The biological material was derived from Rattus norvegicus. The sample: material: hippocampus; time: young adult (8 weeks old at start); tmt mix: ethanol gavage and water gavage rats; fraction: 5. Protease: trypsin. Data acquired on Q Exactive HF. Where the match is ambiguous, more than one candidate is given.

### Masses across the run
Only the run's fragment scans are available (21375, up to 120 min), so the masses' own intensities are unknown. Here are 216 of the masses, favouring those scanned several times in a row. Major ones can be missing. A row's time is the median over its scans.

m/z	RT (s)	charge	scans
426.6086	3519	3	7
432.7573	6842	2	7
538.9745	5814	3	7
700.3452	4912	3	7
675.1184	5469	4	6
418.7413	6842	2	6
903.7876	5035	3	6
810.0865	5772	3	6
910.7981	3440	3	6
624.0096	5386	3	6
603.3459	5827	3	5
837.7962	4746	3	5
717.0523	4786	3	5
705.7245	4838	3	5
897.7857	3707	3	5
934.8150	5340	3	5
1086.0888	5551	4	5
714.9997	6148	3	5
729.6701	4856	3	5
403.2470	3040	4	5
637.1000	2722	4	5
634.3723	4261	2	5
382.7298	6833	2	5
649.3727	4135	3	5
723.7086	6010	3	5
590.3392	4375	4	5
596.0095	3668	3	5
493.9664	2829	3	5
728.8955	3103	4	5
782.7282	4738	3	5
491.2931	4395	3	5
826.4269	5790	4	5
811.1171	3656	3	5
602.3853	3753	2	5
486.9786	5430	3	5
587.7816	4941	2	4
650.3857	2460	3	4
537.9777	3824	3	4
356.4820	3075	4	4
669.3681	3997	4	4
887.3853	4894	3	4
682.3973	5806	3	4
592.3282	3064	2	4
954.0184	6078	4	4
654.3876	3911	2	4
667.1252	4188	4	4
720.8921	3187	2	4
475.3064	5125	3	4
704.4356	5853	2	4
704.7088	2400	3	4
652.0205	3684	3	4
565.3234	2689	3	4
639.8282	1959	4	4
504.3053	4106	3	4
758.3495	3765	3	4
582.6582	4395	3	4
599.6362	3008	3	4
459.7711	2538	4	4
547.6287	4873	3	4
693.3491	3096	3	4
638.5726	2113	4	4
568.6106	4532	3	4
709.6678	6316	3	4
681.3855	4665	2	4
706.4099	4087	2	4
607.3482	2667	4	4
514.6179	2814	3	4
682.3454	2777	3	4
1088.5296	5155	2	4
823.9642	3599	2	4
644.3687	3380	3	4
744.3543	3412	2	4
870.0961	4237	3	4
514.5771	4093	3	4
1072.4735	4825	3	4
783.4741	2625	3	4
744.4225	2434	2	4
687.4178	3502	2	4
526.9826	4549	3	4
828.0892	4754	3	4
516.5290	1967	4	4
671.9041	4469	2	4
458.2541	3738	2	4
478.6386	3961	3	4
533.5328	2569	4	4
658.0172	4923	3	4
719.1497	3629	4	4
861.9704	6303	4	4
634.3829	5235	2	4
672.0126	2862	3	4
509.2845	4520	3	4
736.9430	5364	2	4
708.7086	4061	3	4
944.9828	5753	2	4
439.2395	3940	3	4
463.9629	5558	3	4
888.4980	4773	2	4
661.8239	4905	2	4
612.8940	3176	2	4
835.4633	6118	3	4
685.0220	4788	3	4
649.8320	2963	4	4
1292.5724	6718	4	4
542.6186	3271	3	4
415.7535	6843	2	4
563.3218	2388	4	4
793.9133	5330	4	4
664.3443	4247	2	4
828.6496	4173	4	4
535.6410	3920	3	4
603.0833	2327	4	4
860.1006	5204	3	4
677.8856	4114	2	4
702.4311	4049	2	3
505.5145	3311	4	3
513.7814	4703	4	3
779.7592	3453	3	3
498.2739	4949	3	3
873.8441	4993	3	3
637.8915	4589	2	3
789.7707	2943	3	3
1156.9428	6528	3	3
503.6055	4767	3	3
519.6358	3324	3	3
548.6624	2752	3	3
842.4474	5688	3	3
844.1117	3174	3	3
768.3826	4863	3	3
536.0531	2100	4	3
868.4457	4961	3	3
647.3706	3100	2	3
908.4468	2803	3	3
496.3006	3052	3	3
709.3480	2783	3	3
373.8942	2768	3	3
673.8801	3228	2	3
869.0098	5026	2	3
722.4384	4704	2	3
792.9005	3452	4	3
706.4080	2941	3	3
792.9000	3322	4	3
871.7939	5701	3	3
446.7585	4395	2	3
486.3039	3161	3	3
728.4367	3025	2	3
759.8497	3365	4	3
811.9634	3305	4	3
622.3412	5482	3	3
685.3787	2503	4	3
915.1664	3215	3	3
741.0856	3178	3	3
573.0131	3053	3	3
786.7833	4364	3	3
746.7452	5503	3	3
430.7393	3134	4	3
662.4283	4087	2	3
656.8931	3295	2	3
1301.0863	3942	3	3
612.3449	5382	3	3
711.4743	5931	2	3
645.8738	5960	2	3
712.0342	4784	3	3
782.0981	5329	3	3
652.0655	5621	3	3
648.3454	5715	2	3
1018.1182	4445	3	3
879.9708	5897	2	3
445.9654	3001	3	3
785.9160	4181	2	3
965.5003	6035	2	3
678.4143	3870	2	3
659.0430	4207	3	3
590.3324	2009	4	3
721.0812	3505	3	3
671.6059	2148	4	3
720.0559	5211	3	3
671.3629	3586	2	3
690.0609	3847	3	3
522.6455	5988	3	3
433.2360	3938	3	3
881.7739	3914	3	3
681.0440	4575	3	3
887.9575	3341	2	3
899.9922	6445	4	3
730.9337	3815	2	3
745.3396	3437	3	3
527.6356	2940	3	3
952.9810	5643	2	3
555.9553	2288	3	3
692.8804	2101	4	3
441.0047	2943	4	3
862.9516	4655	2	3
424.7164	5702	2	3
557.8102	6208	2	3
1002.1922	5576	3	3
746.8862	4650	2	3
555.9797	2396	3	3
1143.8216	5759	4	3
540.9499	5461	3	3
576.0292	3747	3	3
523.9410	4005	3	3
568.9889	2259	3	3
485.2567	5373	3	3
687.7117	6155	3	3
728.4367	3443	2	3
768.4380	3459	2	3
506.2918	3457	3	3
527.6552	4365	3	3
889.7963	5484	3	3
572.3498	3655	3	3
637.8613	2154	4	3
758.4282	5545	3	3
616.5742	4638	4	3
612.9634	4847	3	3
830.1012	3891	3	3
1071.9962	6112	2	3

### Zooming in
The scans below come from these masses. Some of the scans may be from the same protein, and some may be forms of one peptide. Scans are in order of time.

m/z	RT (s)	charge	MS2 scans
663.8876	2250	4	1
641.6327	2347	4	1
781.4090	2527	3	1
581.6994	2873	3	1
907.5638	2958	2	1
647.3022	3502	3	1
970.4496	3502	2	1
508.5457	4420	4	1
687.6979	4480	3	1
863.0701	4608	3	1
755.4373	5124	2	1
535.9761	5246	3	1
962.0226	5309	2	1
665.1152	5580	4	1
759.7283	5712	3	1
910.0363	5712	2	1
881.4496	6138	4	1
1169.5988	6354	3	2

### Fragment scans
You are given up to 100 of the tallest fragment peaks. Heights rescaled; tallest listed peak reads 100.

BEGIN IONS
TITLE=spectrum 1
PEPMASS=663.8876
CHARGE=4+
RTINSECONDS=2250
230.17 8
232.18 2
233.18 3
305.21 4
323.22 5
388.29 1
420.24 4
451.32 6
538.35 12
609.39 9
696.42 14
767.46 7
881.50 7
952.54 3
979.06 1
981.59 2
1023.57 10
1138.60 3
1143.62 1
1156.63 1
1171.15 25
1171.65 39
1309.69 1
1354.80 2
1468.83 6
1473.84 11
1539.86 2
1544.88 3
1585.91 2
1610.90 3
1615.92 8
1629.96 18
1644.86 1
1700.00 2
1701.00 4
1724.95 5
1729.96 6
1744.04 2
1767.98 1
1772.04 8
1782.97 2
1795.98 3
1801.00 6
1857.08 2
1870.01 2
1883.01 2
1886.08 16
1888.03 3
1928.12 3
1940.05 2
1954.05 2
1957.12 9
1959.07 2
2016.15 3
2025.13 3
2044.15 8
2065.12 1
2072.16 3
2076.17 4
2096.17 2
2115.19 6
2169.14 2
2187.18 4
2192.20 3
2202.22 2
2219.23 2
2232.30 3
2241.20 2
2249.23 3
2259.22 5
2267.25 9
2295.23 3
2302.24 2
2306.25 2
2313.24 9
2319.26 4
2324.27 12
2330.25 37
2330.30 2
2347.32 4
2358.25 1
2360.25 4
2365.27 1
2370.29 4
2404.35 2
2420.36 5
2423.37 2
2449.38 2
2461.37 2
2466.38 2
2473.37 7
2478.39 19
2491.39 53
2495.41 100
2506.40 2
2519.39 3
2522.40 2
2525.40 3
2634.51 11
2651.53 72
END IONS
First choice: (+304.21)-DK(+304.21)ETK(+304.21)N(+0.98)AANASASK(+304.21) (prob. 99%)
Peak annotations: 305.21 -> cleaved tag; 420.24 -> b1; 451.32 -> y1; 538.35 -> y2; 609.39 -> y3; 696.42 -> y4; 767.46 -> y5; 881.50 -> y6; 952.54 -> y7; 979.06 -> b10++; 981.59 -> b3; 1023.57 -> y8; 1138.60 -> y9; 1629.96 -> b6; 1701.00 -> b7; 1744.04 -> a8; 1772.04 -> b8; 1782.97 -> y12-H2O; 1801.00 -> y12; 1886.08 -> b9; 1957.12 -> b10; 2016.15 -> a11; 2044.15 -> b11; 2115.19 -> b12; 2202.22 -> b13

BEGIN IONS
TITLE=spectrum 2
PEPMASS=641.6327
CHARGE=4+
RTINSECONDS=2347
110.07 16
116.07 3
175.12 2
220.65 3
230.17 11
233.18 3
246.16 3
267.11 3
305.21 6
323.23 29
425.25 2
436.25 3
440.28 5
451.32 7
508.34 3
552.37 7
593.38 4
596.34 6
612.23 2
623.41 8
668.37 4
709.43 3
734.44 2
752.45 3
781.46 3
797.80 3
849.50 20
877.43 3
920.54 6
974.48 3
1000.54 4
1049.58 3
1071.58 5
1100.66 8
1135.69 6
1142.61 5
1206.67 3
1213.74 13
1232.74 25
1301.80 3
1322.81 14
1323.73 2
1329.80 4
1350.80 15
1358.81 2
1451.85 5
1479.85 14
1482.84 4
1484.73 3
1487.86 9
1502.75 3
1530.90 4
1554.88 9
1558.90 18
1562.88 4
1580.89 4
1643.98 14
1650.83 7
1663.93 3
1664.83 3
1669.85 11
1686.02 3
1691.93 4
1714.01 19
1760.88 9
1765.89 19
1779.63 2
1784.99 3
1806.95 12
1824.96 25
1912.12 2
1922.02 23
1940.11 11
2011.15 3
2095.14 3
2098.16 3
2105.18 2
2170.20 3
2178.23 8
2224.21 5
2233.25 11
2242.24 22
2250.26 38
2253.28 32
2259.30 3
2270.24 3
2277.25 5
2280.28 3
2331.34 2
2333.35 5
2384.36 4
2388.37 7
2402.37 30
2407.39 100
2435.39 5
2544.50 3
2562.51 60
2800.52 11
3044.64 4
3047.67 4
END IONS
First choice: (+304.21)-K(+304.21)ESK(+304.21)EEAPEATK(+304.21) (prob. 90%)
Peak annotations: 305.21 -> cleaved tag; 425.25 -> y5++; 451.32 -> y1; 552.37 -> y2; 623.41 -> y3; 734.44 -> y4-H2O; 752.45 -> y4; 849.50 -> y5; 920.54 -> y6; 1049.58 -> y7; 1643.98 -> b6

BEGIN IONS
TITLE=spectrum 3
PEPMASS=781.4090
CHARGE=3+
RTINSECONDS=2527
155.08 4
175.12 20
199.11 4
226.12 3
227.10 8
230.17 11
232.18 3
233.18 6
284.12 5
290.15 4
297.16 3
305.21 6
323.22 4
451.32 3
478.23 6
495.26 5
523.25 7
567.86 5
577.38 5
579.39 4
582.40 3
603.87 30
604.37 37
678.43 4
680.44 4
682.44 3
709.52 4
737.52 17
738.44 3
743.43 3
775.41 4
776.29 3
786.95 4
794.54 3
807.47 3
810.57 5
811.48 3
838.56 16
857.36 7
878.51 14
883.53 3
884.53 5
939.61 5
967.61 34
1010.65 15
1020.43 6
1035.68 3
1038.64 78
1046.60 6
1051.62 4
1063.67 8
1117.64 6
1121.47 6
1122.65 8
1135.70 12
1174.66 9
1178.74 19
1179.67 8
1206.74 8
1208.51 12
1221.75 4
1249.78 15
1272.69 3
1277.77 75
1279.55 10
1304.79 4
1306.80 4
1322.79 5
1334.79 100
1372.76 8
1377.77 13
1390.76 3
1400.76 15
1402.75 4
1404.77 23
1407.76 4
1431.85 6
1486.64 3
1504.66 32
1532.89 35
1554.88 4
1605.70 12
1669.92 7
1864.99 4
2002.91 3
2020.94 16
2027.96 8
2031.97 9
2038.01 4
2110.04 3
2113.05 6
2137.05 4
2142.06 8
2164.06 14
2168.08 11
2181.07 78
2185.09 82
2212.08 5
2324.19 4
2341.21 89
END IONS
First choice: (+304.21)-K(+304.21)TPQASTYSYETSDR (prob. 99%)
Peak annotations: 175.12 -> y1; 290.15 -> y2; 305.21 -> cleaved tag; 478.23 -> y4; 567.86 -> b5++; 709.52 -> a1; 737.52 -> b1; 743.43 -> b8++; 775.41 -> parent-H2O+++; 786.95 -> b9++; 810.57 -> a2; 838.56 -> b2; 857.36 -> y7; 1020.43 -> y8; 1035.68 -> a4; 1063.67 -> b4; 1121.47 -> y9; 1208.51 -> y10; 1221.75 -> b6; 1279.55 -> y11; 1304.79 -> b7-H2O; 1322.79 -> b7; 1486.64 -> y13-H2O; 1504.66 -> y13; 1554.88 -> b9-H2O; 1605.70 -> y14; 1864.99 -> b11

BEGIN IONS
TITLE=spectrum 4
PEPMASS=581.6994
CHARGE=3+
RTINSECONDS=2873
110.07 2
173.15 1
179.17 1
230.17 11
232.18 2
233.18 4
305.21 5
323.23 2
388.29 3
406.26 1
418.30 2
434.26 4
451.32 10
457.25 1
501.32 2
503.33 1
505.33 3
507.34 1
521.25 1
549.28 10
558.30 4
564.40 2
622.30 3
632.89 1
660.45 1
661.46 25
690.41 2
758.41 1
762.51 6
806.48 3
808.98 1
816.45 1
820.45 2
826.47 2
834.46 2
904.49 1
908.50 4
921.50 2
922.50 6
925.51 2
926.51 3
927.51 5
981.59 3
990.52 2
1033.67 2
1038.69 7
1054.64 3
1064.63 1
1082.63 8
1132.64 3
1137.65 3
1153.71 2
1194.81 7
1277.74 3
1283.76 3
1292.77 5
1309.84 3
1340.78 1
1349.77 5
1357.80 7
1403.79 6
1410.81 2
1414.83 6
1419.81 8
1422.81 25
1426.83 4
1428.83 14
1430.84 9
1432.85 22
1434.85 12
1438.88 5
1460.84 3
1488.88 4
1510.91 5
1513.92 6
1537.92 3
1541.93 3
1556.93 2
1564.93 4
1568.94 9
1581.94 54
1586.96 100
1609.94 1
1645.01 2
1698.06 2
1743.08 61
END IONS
First choice: (+304.21)-EDK(+304.21)TPLK(+304.21) (prob. 90%)
Peak annotations: 305.21 -> cleaved tag; 406.26 -> a1; 434.26 -> b1; 451.32 -> y1; 549.28 -> b2; 564.40 -> y2; 661.46 -> y3; 762.51 -> y4; 981.59 -> b3; 1054.64 -> a4; 1064.63 -> b4-H2O; 1082.63 -> b4; 1194.81 -> y5; 1292.77 -> b6; 1309.84 -> y6; 1743.08 -> parent

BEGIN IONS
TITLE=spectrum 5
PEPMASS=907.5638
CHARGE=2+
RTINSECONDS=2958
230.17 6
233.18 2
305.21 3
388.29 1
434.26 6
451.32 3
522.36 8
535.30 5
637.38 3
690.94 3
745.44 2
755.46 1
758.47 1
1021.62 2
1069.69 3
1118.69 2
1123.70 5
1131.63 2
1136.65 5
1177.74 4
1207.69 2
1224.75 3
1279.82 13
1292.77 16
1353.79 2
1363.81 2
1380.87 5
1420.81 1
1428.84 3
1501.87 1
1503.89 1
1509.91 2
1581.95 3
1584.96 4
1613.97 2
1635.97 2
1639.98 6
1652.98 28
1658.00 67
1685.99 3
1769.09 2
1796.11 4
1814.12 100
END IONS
First choice: (+304.21)-ETPLK(+304.21)DAK(+304.21) (prob. 99%)
Peak annotations: 305.21 -> cleaved tag; 434.26 -> b1; 451.32 -> y1; 522.36 -> y2; 535.30 -> b2; 637.38 -> y3; 690.94 -> y7++; 745.44 -> b4; 758.47 -> int PLK(+304.21)D; 1069.69 -> y4; 1177.74 -> b5; 1279.82 -> y6; 1292.77 -> b6; 1363.81 -> b7; 1380.87 -> y7; 1814.12 -> parent

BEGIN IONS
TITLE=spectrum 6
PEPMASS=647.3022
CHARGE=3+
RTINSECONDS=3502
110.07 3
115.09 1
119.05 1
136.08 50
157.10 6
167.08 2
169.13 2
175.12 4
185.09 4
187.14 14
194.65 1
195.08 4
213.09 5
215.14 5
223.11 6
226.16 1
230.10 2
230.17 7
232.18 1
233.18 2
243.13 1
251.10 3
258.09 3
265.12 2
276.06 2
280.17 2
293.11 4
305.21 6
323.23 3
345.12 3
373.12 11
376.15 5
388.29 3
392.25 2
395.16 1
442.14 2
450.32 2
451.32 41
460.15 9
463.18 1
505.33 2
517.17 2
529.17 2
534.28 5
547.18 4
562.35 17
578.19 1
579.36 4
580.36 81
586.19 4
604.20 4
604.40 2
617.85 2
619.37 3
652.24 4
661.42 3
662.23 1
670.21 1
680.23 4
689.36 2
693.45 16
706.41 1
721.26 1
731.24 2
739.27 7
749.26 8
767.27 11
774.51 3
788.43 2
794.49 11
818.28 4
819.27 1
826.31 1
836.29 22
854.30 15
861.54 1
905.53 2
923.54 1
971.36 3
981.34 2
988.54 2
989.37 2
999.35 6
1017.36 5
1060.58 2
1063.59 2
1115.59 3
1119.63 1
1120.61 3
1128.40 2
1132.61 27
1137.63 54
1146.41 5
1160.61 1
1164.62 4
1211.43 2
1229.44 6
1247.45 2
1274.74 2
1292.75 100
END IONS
First choice: SPC(+57.02)DSGYSYETIEK(+304.21) (prob. 99%)
Peak annotations: 136.08 -> imm Y; 157.10 -> a2; 167.08 -> b2-H2O; 185.09 -> b2; 187.14 -> int TI-CO; 215.14 -> int TI; 223.11 -> int YS-CO; 226.16 -> y1++; 230.10 -> int PC(+57.02)-CO; 243.13 -> int IE; 251.10 -> int YS; 258.09 -> int PC(+57.02); 265.12 -> int YE-CO; 276.06 -> int C(+57.02)D; 293.11 -> int YE; 305.21 -> cleaved tag; 345.12 -> b3; 373.12 -> int PC(+57.02)D; 395.16 -> int SGYS; 442.14 -> b4-H2O; 451.32 -> y1; 460.15 -> b4; 517.17 -> int PC(+57.02)DSG; 529.17 -> b5-H2O; 547.18 -> b5; 562.35 -> y2-H2O; 580.36 -> y2; 586.19 -> b6-H2O; 604.20 -> b6; 680.23 -> int PC(+57.02)DSGY; 693.45 -> y3; 739.27 -> a7; 749.26 -> b7-H2O; 767.27 -> b7; 794.49 -> y4; 826.31 -> a8; 836.29 -> b8-H2O; 854.30 -> b8; 905.53 -> y5-H2O; 923.54 -> y5; 989.37 -> a9; 999.35 -> b9-H2O; 1017.36 -> b9; 1128.40 -> b10-H2O; 1146.41 -> b10; 1229.44 -> b11-H2O; 1247.45 -> b11

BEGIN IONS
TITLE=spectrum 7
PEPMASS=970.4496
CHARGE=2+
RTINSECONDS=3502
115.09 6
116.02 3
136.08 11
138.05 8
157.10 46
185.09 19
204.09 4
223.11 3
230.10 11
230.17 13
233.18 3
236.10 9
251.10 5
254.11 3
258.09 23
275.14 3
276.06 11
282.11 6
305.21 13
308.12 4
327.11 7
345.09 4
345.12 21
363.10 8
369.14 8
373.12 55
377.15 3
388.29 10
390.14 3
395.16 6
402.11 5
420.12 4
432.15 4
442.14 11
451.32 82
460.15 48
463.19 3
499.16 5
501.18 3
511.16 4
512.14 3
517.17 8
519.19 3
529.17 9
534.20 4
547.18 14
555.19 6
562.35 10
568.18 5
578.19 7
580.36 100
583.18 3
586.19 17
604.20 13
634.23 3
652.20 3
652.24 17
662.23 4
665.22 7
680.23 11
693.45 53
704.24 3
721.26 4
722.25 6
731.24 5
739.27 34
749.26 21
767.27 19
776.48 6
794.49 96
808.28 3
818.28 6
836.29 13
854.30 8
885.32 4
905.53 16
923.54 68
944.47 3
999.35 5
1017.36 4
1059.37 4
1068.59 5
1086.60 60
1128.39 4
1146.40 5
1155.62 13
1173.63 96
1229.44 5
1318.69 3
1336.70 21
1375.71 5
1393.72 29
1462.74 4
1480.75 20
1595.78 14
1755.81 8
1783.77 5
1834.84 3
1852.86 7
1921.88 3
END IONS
The same neutral mass as scan 6, in a different charge state and at about the same time. Shared peaks include scan 6's b8, b9, b10, y1, y2, y3, y4 and y5.
First choice: SPC(+57.02)DSGYSYETIEK(+304.21) (prob. 99%)
Peak annotations: 136.08 -> imm Y; 157.10 -> a2; 185.09 -> b2; 223.11 -> int YS-CO; 230.10 -> int PC(+57.02)-CO; 251.10 -> int YS; 258.09 -> int PC(+57.02); 276.06 -> int C(+57.02)D; 305.21 -> cleaved tag; 308.12 -> int SGY; 327.11 -> b3-H2O; 345.09 -> int C(+57.02)DS-H2O; 345.12 -> b3; 363.10 -> int C(+57.02)DS; 373.12 -> int PC(+57.02)D; 395.16 -> int SGYS; 420.12 -> int C(+57.02)DSG; 432.15 -> a4; 442.14 -> b4-H2O; 451.32 -> y1; 460.15 -> b4; 517.17 -> int PC(+57.02)DSG; 519.19 -> a5; 529.17 -> b5-H2O; 547.18 -> b5; 562.35 -> y2-H2O; 580.36 -> y2; 586.19 -> b6-H2O; 604.20 -> b6; 680.23 -> int PC(+57.02)DSGY; 693.45 -> y3; 739.27 -> a7; 749.26 -> b7-H2O; 767.27 -> b7; 776.48 -> y4-H2O; 794.49 -> y4; 836.29 -> b8-H2O; 854.30 -> b8; 905.53 -> y5-H2O; 923.54 -> y5; 999.35 -> b9-H2O; 1017.36 -> b9; 1068.59 -> y6-H2O; 1086.60 -> y6; 1128.39 -> b10-H2O; 1146.40 -> b10; 1155.62 -> y7-H2O; 1173.63 -> y7; 1229.44 -> b11-H2O; 1318.69 -> y8-H2O; 1336.70 -> y8; 1375.71 -> y9-H2O; 1393.72 -> y9; 1462.74 -> y10-H2O; 1480.75 -> y10; 1595.78 -> y11; 1755.81 -> y12; 1834.84 -> y13-H2O; 1852.86 -> y13

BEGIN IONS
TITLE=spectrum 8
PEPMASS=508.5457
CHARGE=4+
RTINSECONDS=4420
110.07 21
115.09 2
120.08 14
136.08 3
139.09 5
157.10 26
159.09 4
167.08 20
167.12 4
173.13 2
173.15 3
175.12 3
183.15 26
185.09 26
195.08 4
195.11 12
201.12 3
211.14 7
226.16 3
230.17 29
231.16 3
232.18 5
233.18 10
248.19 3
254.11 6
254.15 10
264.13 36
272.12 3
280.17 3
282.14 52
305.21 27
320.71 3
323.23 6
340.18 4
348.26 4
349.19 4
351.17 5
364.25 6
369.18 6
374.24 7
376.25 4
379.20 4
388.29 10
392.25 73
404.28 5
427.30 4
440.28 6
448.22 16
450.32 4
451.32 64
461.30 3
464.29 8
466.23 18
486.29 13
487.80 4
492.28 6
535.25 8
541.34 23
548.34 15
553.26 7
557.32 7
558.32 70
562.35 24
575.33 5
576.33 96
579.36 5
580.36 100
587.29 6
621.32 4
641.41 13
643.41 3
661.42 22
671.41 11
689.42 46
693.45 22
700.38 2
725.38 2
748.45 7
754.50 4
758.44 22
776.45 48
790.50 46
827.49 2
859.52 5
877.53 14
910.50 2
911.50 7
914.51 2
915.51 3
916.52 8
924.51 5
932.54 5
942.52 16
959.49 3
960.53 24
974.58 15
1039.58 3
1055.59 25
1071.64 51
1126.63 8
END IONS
First choice: (+304.21)-SPSLSPSPPSPIEK(+304.21) (prob. 99%)
Peak annotations: 157.10 -> int PS-CO; 167.08 -> int PS-H2O; 167.12 -> int PP-CO; 173.13 -> int SL-CO; 183.15 -> int PI-CO; 185.09 -> int PS; 195.11 -> int PP; 201.12 -> int SL; 211.14 -> int PI; 226.16 -> y1++; 254.11 -> int SPS-H2O; 264.13 -> int PSP-H2O; 272.12 -> int SPS; 282.14 -> int PSP; 305.21 -> cleaved tag; 340.18 -> int PIE; 364.25 -> a1; 369.18 -> int SPSP; 379.20 -> int PSPP; 392.25 -> b1; 451.32 -> y1; 461.30 -> a2; 466.23 -> int PSPPS; 487.80 -> y6++; 492.28 -> int PPSPI; 548.34 -> a3; 558.32 -> b3-H2O; 562.35 -> y2-H2O; 576.33 -> b3; 580.36 -> y2; 621.32 -> int PPSPIE; 661.42 -> a4; 671.41 -> b4-H2O; 689.42 -> b4; 693.45 -> y3; 748.45 -> a5; 758.44 -> b5-H2O; 776.45 -> b5; 790.50 -> y4; 859.52 -> y5-H2O; 877.53 -> y5; 932.54 -> a7; 942.52 -> b7-H2O; 960.53 -> b7; 974.58 -> y6; 1039.58 -> b8-H2O; 1071.64 -> y7

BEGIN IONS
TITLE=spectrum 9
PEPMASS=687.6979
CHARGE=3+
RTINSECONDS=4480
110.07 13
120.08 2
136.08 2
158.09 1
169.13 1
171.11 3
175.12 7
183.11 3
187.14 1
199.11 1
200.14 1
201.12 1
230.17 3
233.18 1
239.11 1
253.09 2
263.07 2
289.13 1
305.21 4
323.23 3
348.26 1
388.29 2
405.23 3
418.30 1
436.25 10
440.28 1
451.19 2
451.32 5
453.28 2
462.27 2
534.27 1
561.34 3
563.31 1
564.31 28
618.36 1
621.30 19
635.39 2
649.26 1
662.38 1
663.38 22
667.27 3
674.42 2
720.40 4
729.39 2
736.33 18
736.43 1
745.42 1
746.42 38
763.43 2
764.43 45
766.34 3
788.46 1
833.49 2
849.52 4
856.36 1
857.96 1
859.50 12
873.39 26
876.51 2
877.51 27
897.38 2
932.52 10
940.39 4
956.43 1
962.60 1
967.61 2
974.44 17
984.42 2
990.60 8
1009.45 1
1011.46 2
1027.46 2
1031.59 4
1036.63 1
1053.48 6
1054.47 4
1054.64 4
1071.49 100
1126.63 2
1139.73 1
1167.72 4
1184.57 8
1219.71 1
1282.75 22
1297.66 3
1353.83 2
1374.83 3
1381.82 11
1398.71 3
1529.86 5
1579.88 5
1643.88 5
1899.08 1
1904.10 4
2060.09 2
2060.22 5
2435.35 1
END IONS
First choice: (+304.21)-MQVTLIPTHDSEVMR (prob. 99%)
Peak annotations: 110.07 -> imm H; 158.09 -> y1-NH3; 171.11 -> int PT-CO; 175.12 -> y1; 183.11 -> int VT-H2O; 199.11 -> int PT; 201.12 -> int VT; 239.11 -> int TH; 253.09 -> int HD; 289.13 -> y2-NH3; 305.21 -> cleaved tag; 405.23 -> y3; 436.25 -> b1; 451.19 -> int PTHD; 534.27 -> y4; 564.31 -> b2; 621.30 -> y5; 635.39 -> a3; 663.38 -> b3; 667.27 -> int PTHDSE; 736.33 -> y6; 736.43 -> a4; 746.42 -> b4-H2O; 764.43 -> b4; 849.52 -> a5; 856.36 -> y7-NH3; 859.50 -> b5-H2O; 873.39 -> y7; 877.51 -> b5; 956.43 -> y8-H2O; 962.60 -> a6; 974.44 -> y8; 990.60 -> b6; 1053.48 -> y9-H2O; 1054.47 -> y9-NH3; 1071.49 -> y9; 1184.57 -> y10; 1297.66 -> y11; 1398.71 -> y12

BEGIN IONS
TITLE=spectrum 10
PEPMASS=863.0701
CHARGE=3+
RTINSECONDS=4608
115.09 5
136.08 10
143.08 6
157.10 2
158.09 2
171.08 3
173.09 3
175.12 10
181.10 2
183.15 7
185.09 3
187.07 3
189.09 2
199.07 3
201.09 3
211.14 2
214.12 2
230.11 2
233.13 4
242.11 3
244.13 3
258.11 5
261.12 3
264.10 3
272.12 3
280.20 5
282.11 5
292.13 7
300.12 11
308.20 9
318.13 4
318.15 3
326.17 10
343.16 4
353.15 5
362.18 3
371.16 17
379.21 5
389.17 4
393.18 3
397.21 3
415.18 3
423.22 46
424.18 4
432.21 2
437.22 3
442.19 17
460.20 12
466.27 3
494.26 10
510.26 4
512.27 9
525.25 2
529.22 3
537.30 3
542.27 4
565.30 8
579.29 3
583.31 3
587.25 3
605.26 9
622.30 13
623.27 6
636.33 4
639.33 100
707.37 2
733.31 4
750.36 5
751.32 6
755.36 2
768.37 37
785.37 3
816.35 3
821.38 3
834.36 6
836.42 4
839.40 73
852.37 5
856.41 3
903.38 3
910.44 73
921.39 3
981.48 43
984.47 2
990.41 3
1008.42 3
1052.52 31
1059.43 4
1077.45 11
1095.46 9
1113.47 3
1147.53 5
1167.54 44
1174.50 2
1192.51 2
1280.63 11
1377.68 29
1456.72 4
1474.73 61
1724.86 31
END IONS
First choice: ESTAAYQTSSSPPIDAAAAEPYGFR (prob. 99%)
Peak annotations: 115.09 -> int AA-CO; 136.08 -> imm Y; 143.08 -> int AA; 157.10 -> int SP-CO; 158.09 -> y1-NH3; 173.09 -> int TA; 175.12 -> y1; 183.15 -> int PI-CO; 185.09 -> int SP; 187.07 -> int DA; 189.09 -> a2; 199.07 -> b2-H2O; 201.09 -> int AE; 211.14 -> int PI; 214.12 -> int AAA; 230.11 -> int QT; 233.13 -> int PY-CO; 244.13 -> int TAA; 258.11 -> int DAA; 261.12 -> int PY; 272.12 -> int SSP; 292.13 -> int YQ; 300.12 -> b3-H2O; 308.20 -> int PPI; 318.13 -> b3; 318.15 -> int PYG; 326.17 -> int PID; 343.16 -> int AAAE; 362.18 -> y3-NH3; 371.16 -> b4-H2O; 379.21 -> y3; 389.17 -> b4; 393.18 -> int YQT; 397.21 -> int PIDA; 423.22 -> int PPID; 432.21 -> a5; 442.19 -> b5-H2O; 460.20 -> b5; 494.26 -> int PPIDA; 525.25 -> y4-NH3; 542.27 -> y4; 565.30 -> int PPIDAA; 605.26 -> b6-H2O; 622.30 -> y5-NH3; 623.27 -> b6; 639.33 -> y5; 733.31 -> b7-H2O; 750.36 -> y6-H2O; 751.32 -> b7; 768.37 -> y6; 834.36 -> b8-H2O; 839.40 -> y7; 852.37 -> b8; 910.44 -> y8; 921.39 -> b9-H2O; 981.48 -> y9; 1008.42 -> b10-H2O; 1052.52 -> y10; 1095.46 -> b11-H2O; 1113.47 -> b11; 1167.54 -> y11; 1192.51 -> b12-H2O; 1280.63 -> y12; 1377.68 -> y13; 1456.72 -> y14-H2O; 1474.73 -> y14

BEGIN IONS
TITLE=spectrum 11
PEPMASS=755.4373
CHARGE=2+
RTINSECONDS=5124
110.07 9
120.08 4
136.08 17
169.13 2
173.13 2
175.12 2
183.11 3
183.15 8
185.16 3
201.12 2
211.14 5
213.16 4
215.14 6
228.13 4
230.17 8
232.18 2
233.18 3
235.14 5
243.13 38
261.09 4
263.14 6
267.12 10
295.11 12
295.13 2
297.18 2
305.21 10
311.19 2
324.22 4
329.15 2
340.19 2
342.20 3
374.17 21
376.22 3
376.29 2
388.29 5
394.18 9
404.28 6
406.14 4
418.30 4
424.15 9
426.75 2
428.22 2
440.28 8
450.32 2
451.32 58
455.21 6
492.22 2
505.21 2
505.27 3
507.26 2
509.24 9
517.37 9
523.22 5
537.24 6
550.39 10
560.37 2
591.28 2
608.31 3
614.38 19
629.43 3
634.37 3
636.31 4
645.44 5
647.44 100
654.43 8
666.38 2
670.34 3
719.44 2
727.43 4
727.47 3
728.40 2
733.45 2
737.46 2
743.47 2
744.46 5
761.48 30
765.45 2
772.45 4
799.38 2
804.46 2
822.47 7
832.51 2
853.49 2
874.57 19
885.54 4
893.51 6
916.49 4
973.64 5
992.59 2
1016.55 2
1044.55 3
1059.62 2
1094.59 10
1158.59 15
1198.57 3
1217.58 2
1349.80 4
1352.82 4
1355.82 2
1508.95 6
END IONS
First choice: LEMYVLNPVK(+304.21) (prob. 99%)
Peak annotations: 136.08 -> imm Y; 185.16 -> int VL-CO; 213.16 -> int VL; 215.14 -> a2; 228.13 -> int LN; 235.14 -> int YV-CO; 243.13 -> b2; 261.09 -> int EM; 263.14 -> int YV; 267.12 -> int MY-CO; 295.11 -> int MY; 305.21 -> cleaved tag; 374.17 -> b3; 376.22 -> int YVL; 394.18 -> int MYV; 406.14 -> int EMY-H2O; 424.15 -> int EMY; 451.32 -> y1; 507.26 -> int MYVL; 509.24 -> a4; 523.22 -> int EMYV; 537.24 -> b4; 550.39 -> y2; 608.31 -> a5; 629.43 -> y3-H2O; 634.37 -> y8++; 636.31 -> b5; 647.44 -> y3; 743.47 -> y4-H2O; 744.46 -> y4-NH3; 761.48 -> y4; 874.57 -> y5; 973.64 -> y6

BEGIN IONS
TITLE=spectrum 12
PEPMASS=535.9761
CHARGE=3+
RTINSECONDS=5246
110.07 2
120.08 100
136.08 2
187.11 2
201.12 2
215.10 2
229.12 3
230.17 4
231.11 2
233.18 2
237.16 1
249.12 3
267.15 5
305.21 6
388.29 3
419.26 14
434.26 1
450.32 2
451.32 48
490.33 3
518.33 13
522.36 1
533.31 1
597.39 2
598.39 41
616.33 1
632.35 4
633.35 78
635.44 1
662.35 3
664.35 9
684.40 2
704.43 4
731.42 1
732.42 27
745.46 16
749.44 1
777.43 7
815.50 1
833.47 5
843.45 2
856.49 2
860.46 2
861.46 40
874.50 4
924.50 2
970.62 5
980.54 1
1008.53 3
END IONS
First choice: (+304.21)-NVDVEFFK(+304.21) (prob. 99%)
Peak annotations: 120.08 -> imm F; 187.11 -> int VD-CO; 201.12 -> int VE-CO; 215.10 -> int VD; 229.12 -> int VE; 305.21 -> cleaved tag; 419.26 -> b1; 451.32 -> y1; 490.33 -> a2; 518.33 -> b2; 598.39 -> y2; 616.33 -> b3-NH3; 633.35 -> b3; 704.43 -> a4; 732.42 -> b4; 745.46 -> y3; 833.47 -> a5; 843.45 -> b5-H2O; 856.49 -> y4-H2O; 861.46 -> b5; 874.50 -> y4; 980.54 -> a6; 1008.53 -> b6

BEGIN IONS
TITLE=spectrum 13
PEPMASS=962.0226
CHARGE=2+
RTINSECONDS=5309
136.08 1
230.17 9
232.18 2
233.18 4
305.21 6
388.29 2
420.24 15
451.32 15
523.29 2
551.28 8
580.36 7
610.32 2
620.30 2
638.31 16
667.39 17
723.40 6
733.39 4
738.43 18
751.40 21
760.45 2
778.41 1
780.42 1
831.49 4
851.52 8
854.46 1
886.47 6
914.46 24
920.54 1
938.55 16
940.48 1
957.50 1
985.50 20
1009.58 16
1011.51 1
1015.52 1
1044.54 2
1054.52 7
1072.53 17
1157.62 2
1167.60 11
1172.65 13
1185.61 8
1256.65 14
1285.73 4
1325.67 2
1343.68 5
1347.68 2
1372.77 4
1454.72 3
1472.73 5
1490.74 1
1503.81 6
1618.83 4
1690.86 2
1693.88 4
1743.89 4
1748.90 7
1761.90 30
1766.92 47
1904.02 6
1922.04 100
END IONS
First choice: (+304.21)-DMSLYASLASEK(+304.21) (prob. 99%)
Peak annotations: 136.08 -> imm Y; 305.21 -> cleaved tag; 420.24 -> b1; 451.32 -> y1; 523.29 -> a2; 551.28 -> b2; 580.36 -> y2; 610.32 -> a3; 620.30 -> b3-H2O; 638.31 -> b3; 667.39 -> y3; 723.40 -> a4; 733.39 -> b4-H2O; 738.43 -> y4; 751.40 -> b4; 851.52 -> y5; 886.47 -> a5; 914.46 -> b5; 920.54 -> y6-H2O; 938.55 -> y6; 957.50 -> a6; 985.50 -> b6; 1009.58 -> y7; 1044.54 -> a7; 1054.52 -> b7-H2O; 1072.53 -> b7; 1157.62 -> a8; 1167.60 -> b8-H2O; 1172.65 -> y8; 1185.61 -> b8; 1256.65 -> b9; 1285.73 -> y9; 1325.67 -> b10-H2O; 1343.68 -> b10; 1372.77 -> y10; 1454.72 -> b11-H2O; 1472.73 -> b11; 1503.81 -> y11

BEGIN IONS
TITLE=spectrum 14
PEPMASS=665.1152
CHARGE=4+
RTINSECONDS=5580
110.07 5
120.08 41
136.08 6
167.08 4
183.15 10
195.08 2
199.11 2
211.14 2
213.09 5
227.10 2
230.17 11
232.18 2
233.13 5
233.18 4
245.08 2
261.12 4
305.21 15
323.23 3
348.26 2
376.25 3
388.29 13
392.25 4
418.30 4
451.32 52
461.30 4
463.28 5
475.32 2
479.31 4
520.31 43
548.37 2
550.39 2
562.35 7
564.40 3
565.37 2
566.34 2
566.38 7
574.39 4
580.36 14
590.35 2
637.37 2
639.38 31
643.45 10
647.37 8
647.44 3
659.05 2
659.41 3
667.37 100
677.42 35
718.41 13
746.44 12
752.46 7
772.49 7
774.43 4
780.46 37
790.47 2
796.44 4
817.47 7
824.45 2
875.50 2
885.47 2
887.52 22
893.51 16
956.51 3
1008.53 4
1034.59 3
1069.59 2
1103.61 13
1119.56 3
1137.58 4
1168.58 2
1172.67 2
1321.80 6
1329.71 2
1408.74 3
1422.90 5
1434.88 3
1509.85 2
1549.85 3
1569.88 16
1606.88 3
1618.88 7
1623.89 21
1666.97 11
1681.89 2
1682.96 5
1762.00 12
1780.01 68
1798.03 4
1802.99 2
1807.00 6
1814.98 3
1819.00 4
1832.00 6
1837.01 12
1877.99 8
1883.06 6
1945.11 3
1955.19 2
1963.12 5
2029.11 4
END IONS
First choice: (+304.21)-SAGFIPIK(+304.21)EDFS(+79.97)PEK(+304.21) (prob. 99%)
Peak annotations: 120.08 -> imm F; 183.15 -> int IP-CO; 199.11 -> int PE-CO; 211.14 -> int IP; 227.10 -> int PE; 245.08 -> int ED; 305.21 -> cleaved tag; 392.25 -> b1; 451.32 -> y1; 463.28 -> b2; 520.31 -> b3; 562.35 -> y2-H2O; 580.36 -> y2; 639.38 -> a4; 643.45 -> int PIK(+304.21); 659.41 -> y3-H2O; 667.37 -> b4; 677.42 -> y3; 746.44 -> y4-H3PO4; 752.46 -> a5; 772.49 -> int PIK(+304.21)E; 780.46 -> b5; 790.47 -> int IK(+304.21)ED; 824.45 -> int K(+304.21)EDF; 887.52 -> int PIK(+304.21)ED; 893.51 -> y5-H3PO4; 1008.53 -> y6-H3PO4; 1034.59 -> int PIK(+304.21)EDF; 1137.58 -> y7-H3PO4; 1422.90 -> b8; 1569.88 -> y8-H3PO4; 1666.97 -> b10; 1682.96 -> y9-H3PO4; 1780.01 -> y10-H3PO4; 1877.99 -> y10; 1883.06 -> b12-H3PO4

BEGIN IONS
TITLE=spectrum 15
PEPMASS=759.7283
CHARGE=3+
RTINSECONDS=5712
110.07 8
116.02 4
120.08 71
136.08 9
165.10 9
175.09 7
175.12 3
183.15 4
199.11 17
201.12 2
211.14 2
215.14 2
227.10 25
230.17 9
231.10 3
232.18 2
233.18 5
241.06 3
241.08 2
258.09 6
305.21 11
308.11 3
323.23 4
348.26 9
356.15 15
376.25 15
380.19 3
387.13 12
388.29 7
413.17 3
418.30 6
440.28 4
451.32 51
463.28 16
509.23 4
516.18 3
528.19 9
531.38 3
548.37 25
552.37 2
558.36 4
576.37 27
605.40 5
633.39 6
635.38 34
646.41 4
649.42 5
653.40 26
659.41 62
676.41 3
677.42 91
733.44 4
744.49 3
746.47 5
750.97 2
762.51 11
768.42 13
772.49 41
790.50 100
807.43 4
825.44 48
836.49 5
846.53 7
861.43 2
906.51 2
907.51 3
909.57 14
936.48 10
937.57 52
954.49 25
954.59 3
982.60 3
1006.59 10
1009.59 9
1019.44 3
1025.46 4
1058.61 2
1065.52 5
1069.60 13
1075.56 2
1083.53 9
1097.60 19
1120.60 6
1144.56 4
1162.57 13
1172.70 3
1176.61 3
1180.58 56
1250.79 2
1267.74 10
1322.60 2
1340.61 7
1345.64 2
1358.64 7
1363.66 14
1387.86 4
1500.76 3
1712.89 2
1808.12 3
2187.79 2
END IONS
First choice: (+304.21)-ASLTLFC(+57.02)PEEGDW(+15.99)K(+304.21) (prob. 90%)
Peak annotations: 120.08 -> imm F; 199.11 -> int PE-CO; 201.12 -> int SL; 215.14 -> int LT; 227.10 -> int PE; 258.09 -> int C(+57.02)P; 305.21 -> cleaved tag; 308.11 -> int FC(+57.02); 348.26 -> a1; 356.15 -> int PEE; 376.25 -> b1; 387.13 -> int C(+57.02)PE; 413.17 -> int PEEG; 451.32 -> y1; 463.28 -> b2; 516.18 -> int C(+57.02)PEE; 528.19 -> int PEEGD; 548.37 -> a3; 558.36 -> b3-H2O; 576.37 -> b3; 635.38 -> y2-H2O; 649.42 -> a4; 653.40 -> y2; 659.41 -> b4-H2O; 677.42 -> b4; 762.51 -> a5; 768.42 -> y3; 772.49 -> b5-H2O; 790.50 -> b5; 807.43 -> y4-H2O; 825.44 -> y4; 909.57 -> a6; 936.48 -> y5-H2O; 937.57 -> b6; 954.49 -> y5; 1065.52 -> y6-H2O; 1069.60 -> a7; 1083.53 -> y6; 1097.60 -> b7; 1162.57 -> y7-H2O; 1180.58 -> y7; 1322.60 -> y8-H2O; 1340.61 -> y8

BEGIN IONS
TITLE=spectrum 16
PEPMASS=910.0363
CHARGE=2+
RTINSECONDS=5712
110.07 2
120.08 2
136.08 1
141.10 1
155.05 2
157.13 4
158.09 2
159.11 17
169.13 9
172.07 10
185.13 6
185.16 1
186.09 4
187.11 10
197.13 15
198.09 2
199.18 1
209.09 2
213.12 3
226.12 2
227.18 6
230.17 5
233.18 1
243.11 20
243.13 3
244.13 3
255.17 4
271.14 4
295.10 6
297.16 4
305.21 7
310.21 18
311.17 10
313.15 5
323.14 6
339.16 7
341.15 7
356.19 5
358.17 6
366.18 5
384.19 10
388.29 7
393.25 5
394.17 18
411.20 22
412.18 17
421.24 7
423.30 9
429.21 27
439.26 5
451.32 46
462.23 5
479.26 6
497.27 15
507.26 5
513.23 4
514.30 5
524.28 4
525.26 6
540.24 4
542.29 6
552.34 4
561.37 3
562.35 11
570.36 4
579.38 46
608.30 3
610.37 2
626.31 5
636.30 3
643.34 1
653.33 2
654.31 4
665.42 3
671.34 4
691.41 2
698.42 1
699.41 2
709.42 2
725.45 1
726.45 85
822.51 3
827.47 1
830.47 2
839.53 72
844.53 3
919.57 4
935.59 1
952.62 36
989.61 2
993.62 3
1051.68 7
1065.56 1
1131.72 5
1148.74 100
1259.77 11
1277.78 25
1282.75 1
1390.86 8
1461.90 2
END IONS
First choice: SVGNAIEPVILFQK(+304.21) (prob. 99%)
Peak annotations: 120.08 -> imm F; 157.13 -> int AI-CO; 158.09 -> int NA-CO; 159.11 -> a2; 169.13 -> int PV-CO; 172.07 -> int GN; 185.13 -> int AI; 186.09 -> int NA; 187.11 -> b2; 197.13 -> int PV; 199.18 -> int IL-CO; 226.12 -> b3-H2O; 227.18 -> int IL; 243.11 -> int GNA; 243.13 -> int IE; 244.13 -> b3; 271.14 -> int VGN; 305.21 -> cleaved tag; 310.21 -> int PVI; 341.15 -> b4-NH3; 356.19 -> int GNAI; 358.17 -> b4; 411.20 -> b5-H2O; 412.18 -> b5-NH3; 423.30 -> int PVIL; 429.21 -> b5; 439.26 -> int IEPV; 451.32 -> y1; 514.30 -> a6; 524.28 -> b6-H2O; 525.26 -> b6-NH3; 542.29 -> b6; 561.37 -> y2-H2O; 562.35 -> y2-NH3; 570.36 -> int PVILF; 579.38 -> y2; 643.34 -> a7; 653.33 -> b7-H2O; 654.31 -> b7-NH3; 671.34 -> b7; 698.42 -> int PVILFQ; 709.42 -> y3-NH3; 726.45 -> y3; 822.51 -> y4-NH3; 839.53 -> y4; 935.59 -> y5-NH3; 952.62 -> y5; 1051.68 -> y6; 1131.72 -> y7-NH3; 1148.74 -> y7; 1259.77 -> y8-H2O; 1277.78 -> y8; 1390.86 -> y9; 1461.90 -> y10

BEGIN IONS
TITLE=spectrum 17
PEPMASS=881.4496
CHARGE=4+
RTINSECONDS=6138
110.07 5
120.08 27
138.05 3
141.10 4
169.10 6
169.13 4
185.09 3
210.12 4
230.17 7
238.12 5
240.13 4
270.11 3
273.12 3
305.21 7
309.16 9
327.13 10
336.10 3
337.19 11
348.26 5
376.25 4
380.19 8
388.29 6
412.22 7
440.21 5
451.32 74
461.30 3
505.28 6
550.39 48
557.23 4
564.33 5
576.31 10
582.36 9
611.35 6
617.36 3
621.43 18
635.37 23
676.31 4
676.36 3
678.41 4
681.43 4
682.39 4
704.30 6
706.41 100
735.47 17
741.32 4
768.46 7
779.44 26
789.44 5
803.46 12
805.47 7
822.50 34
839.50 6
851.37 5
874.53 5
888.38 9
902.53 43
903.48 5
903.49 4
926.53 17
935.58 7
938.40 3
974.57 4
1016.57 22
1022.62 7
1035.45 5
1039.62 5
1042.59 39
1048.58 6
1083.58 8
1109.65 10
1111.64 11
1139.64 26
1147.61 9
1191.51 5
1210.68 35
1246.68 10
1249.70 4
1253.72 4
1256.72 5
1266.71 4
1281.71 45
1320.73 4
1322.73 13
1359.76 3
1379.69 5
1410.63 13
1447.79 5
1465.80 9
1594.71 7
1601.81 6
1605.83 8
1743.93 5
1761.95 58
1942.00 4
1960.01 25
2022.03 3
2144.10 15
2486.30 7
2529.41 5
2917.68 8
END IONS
First choice: (+304.21)-QQDLNIMVLASSSTVVM(+15.99)QDESFPAC(+57.02)K(+304.21) (prob. 90%)
Peak annotations: 120.08 -> imm F; 305.21 -> cleaved tag; 451.32 -> y1; 611.35 -> y2; 676.36 -> b3; 682.39 -> y3; 779.44 -> y4; 789.44 -> b4; 903.49 -> b5; 1016.57 -> b6; 1147.61 -> b7; 1246.68 -> b8; 1359.76 -> b9

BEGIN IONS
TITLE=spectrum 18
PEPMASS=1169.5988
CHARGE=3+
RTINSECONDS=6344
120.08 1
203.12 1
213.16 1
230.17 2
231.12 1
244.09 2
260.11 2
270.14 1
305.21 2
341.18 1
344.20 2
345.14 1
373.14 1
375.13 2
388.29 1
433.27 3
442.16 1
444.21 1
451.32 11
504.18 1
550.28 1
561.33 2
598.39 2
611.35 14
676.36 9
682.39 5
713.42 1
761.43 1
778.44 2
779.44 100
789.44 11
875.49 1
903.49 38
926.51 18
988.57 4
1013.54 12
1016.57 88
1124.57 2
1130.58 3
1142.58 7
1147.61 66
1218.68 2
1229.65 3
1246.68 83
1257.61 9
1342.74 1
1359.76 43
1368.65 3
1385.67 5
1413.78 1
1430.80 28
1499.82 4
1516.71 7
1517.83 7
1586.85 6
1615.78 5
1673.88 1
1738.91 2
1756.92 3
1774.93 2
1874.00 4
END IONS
Relative to scan 17, this peptide measures about 15.99 Da lighter. Shared peaks include scan 17's b6, b7, b8, b9, y1, y2, y3 and y4.
First choice: (+304.21)-QQDLNIMVLASSSTVVMQDESFPAC(+57.02)K(+304.21) (prob. 99%)
Peak annotations: 120.08 -> imm F; 203.12 -> int MV-CO; 213.16 -> int VL; 231.12 -> int MV; 244.09 -> int QD; 260.11 -> int MQ; 305.21 -> cleaved tag; 344.20 -> int IMV; 373.14 -> int QDE; 375.13 -> int MQD; 433.27 -> b1; 451.32 -> y1; 504.18 -> int MQDE; 561.33 -> b2; 611.35 -> y2; 676.36 -> b3; 682.39 -> y3; 761.43 -> y4-H2O; 779.44 -> y4; 789.44 -> b4; 875.49 -> a5; 903.49 -> b5; 926.51 -> y5; 988.57 -> a6; 1013.54 -> y6; 1016.57 -> b6; 1124.57 -> y7-H2O; 1130.58 -> b7-NH3; 1142.58 -> y7; 1147.61 -> b7; 1218.68 -> a8; 1229.65 -> b8-NH3; 1246.68 -> b8; 1257.61 -> y8; 1342.74 -> b9-NH3; 1359.76 -> b9; 1368.65 -> y9-NH3; 1385.67 -> y9; 1413.78 -> b10-NH3; 1430.80 -> b10; 1499.82 -> b11-H2O; 1516.71 -> y10; 1517.83 -> b11; 1586.85 -> b12-H2O; 1615.78 -> y11; 1673.88 -> b13-H2O; 1774.93 -> b14-H2O; 1874.00 -> b15-H2O

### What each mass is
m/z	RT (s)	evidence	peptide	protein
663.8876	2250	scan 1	(+304.21)-DK(+304.21)ETK(+304.21)N(+0.98)AANASASK(+304.21)	Map1b
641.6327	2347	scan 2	(+304.21)-K(+304.21)ESK(+304.21)EEAPEATK(+304.21)	Map1b
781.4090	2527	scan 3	(+304.21)-K(+304.21)TPQASTYSYETSDR	Map1b
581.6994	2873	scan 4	(+304.21)-EDK(+304.21)TPLK(+304.21)	Map1b
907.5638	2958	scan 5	(+304.21)-ETPLK(+304.21)DAK(+304.21)	Map1b
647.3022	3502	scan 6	SPC(+57.02)DSGYSYETIEK(+304.21)	Map1b
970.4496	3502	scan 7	SPC(+57.02)DSGYSYETIEK(+304.21)	Map1b
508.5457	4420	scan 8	(+304.21)-SPSLSPSPPSPIEK(+304.21)	Map1b
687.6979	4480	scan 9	(+304.21)-MQVTLIPTHDSEVMR	Map1b
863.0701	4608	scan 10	ESTAAYQTSSSPPIDAAAAEPYGFR	Map1b
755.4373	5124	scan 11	LEMYVLNPVK(+304.21)	Map1b
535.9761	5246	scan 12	(+304.21)-NVDVEFFK(+304.21)	Map1b
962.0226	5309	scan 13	(+304.21)-DMSLYASLASEK(+304.21)	Map1b
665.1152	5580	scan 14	(+304.21)-SAGFIPIK(+304.21)EDFS(+79.97)PEK(+304.21)	Map1b
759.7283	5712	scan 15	(+304.21)-ASLTLFC(+57.02)PEEGDW(+15.99)K(+304.21)	Map1b
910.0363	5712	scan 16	SVGNAIEPVILFQK(+304.21)	Map1b
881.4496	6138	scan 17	(+304.21)-QQDLNIMVLASSSTVVM(+15.99)QDESFPAC(+57.02)K(+304.21)	Map1b
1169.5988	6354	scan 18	(+304.21)-QQDLNIMVLASSSTVVMQDESFPAC(+57.02)K(+304.21)	Map1b

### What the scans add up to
- Scans 1, 2, 3, 4, 5, 6, 7, 8, 9, 10, 11, 12, 13, 14, 15, 16, 17 and 18: 16 peptides of Microtubule-associated protein 1B (Map1b, P15205). These scans cover residues 184-197, 401-414, 420-429, 559-570, 662-668, 701-708, 1248-1261, 1454-1468, 1751-1762, 1802-1826, 1908-1921, 2043-2057, 2310-2323, 2364-2371, 2409-2423 and 2433-2458 of its 2461 residues.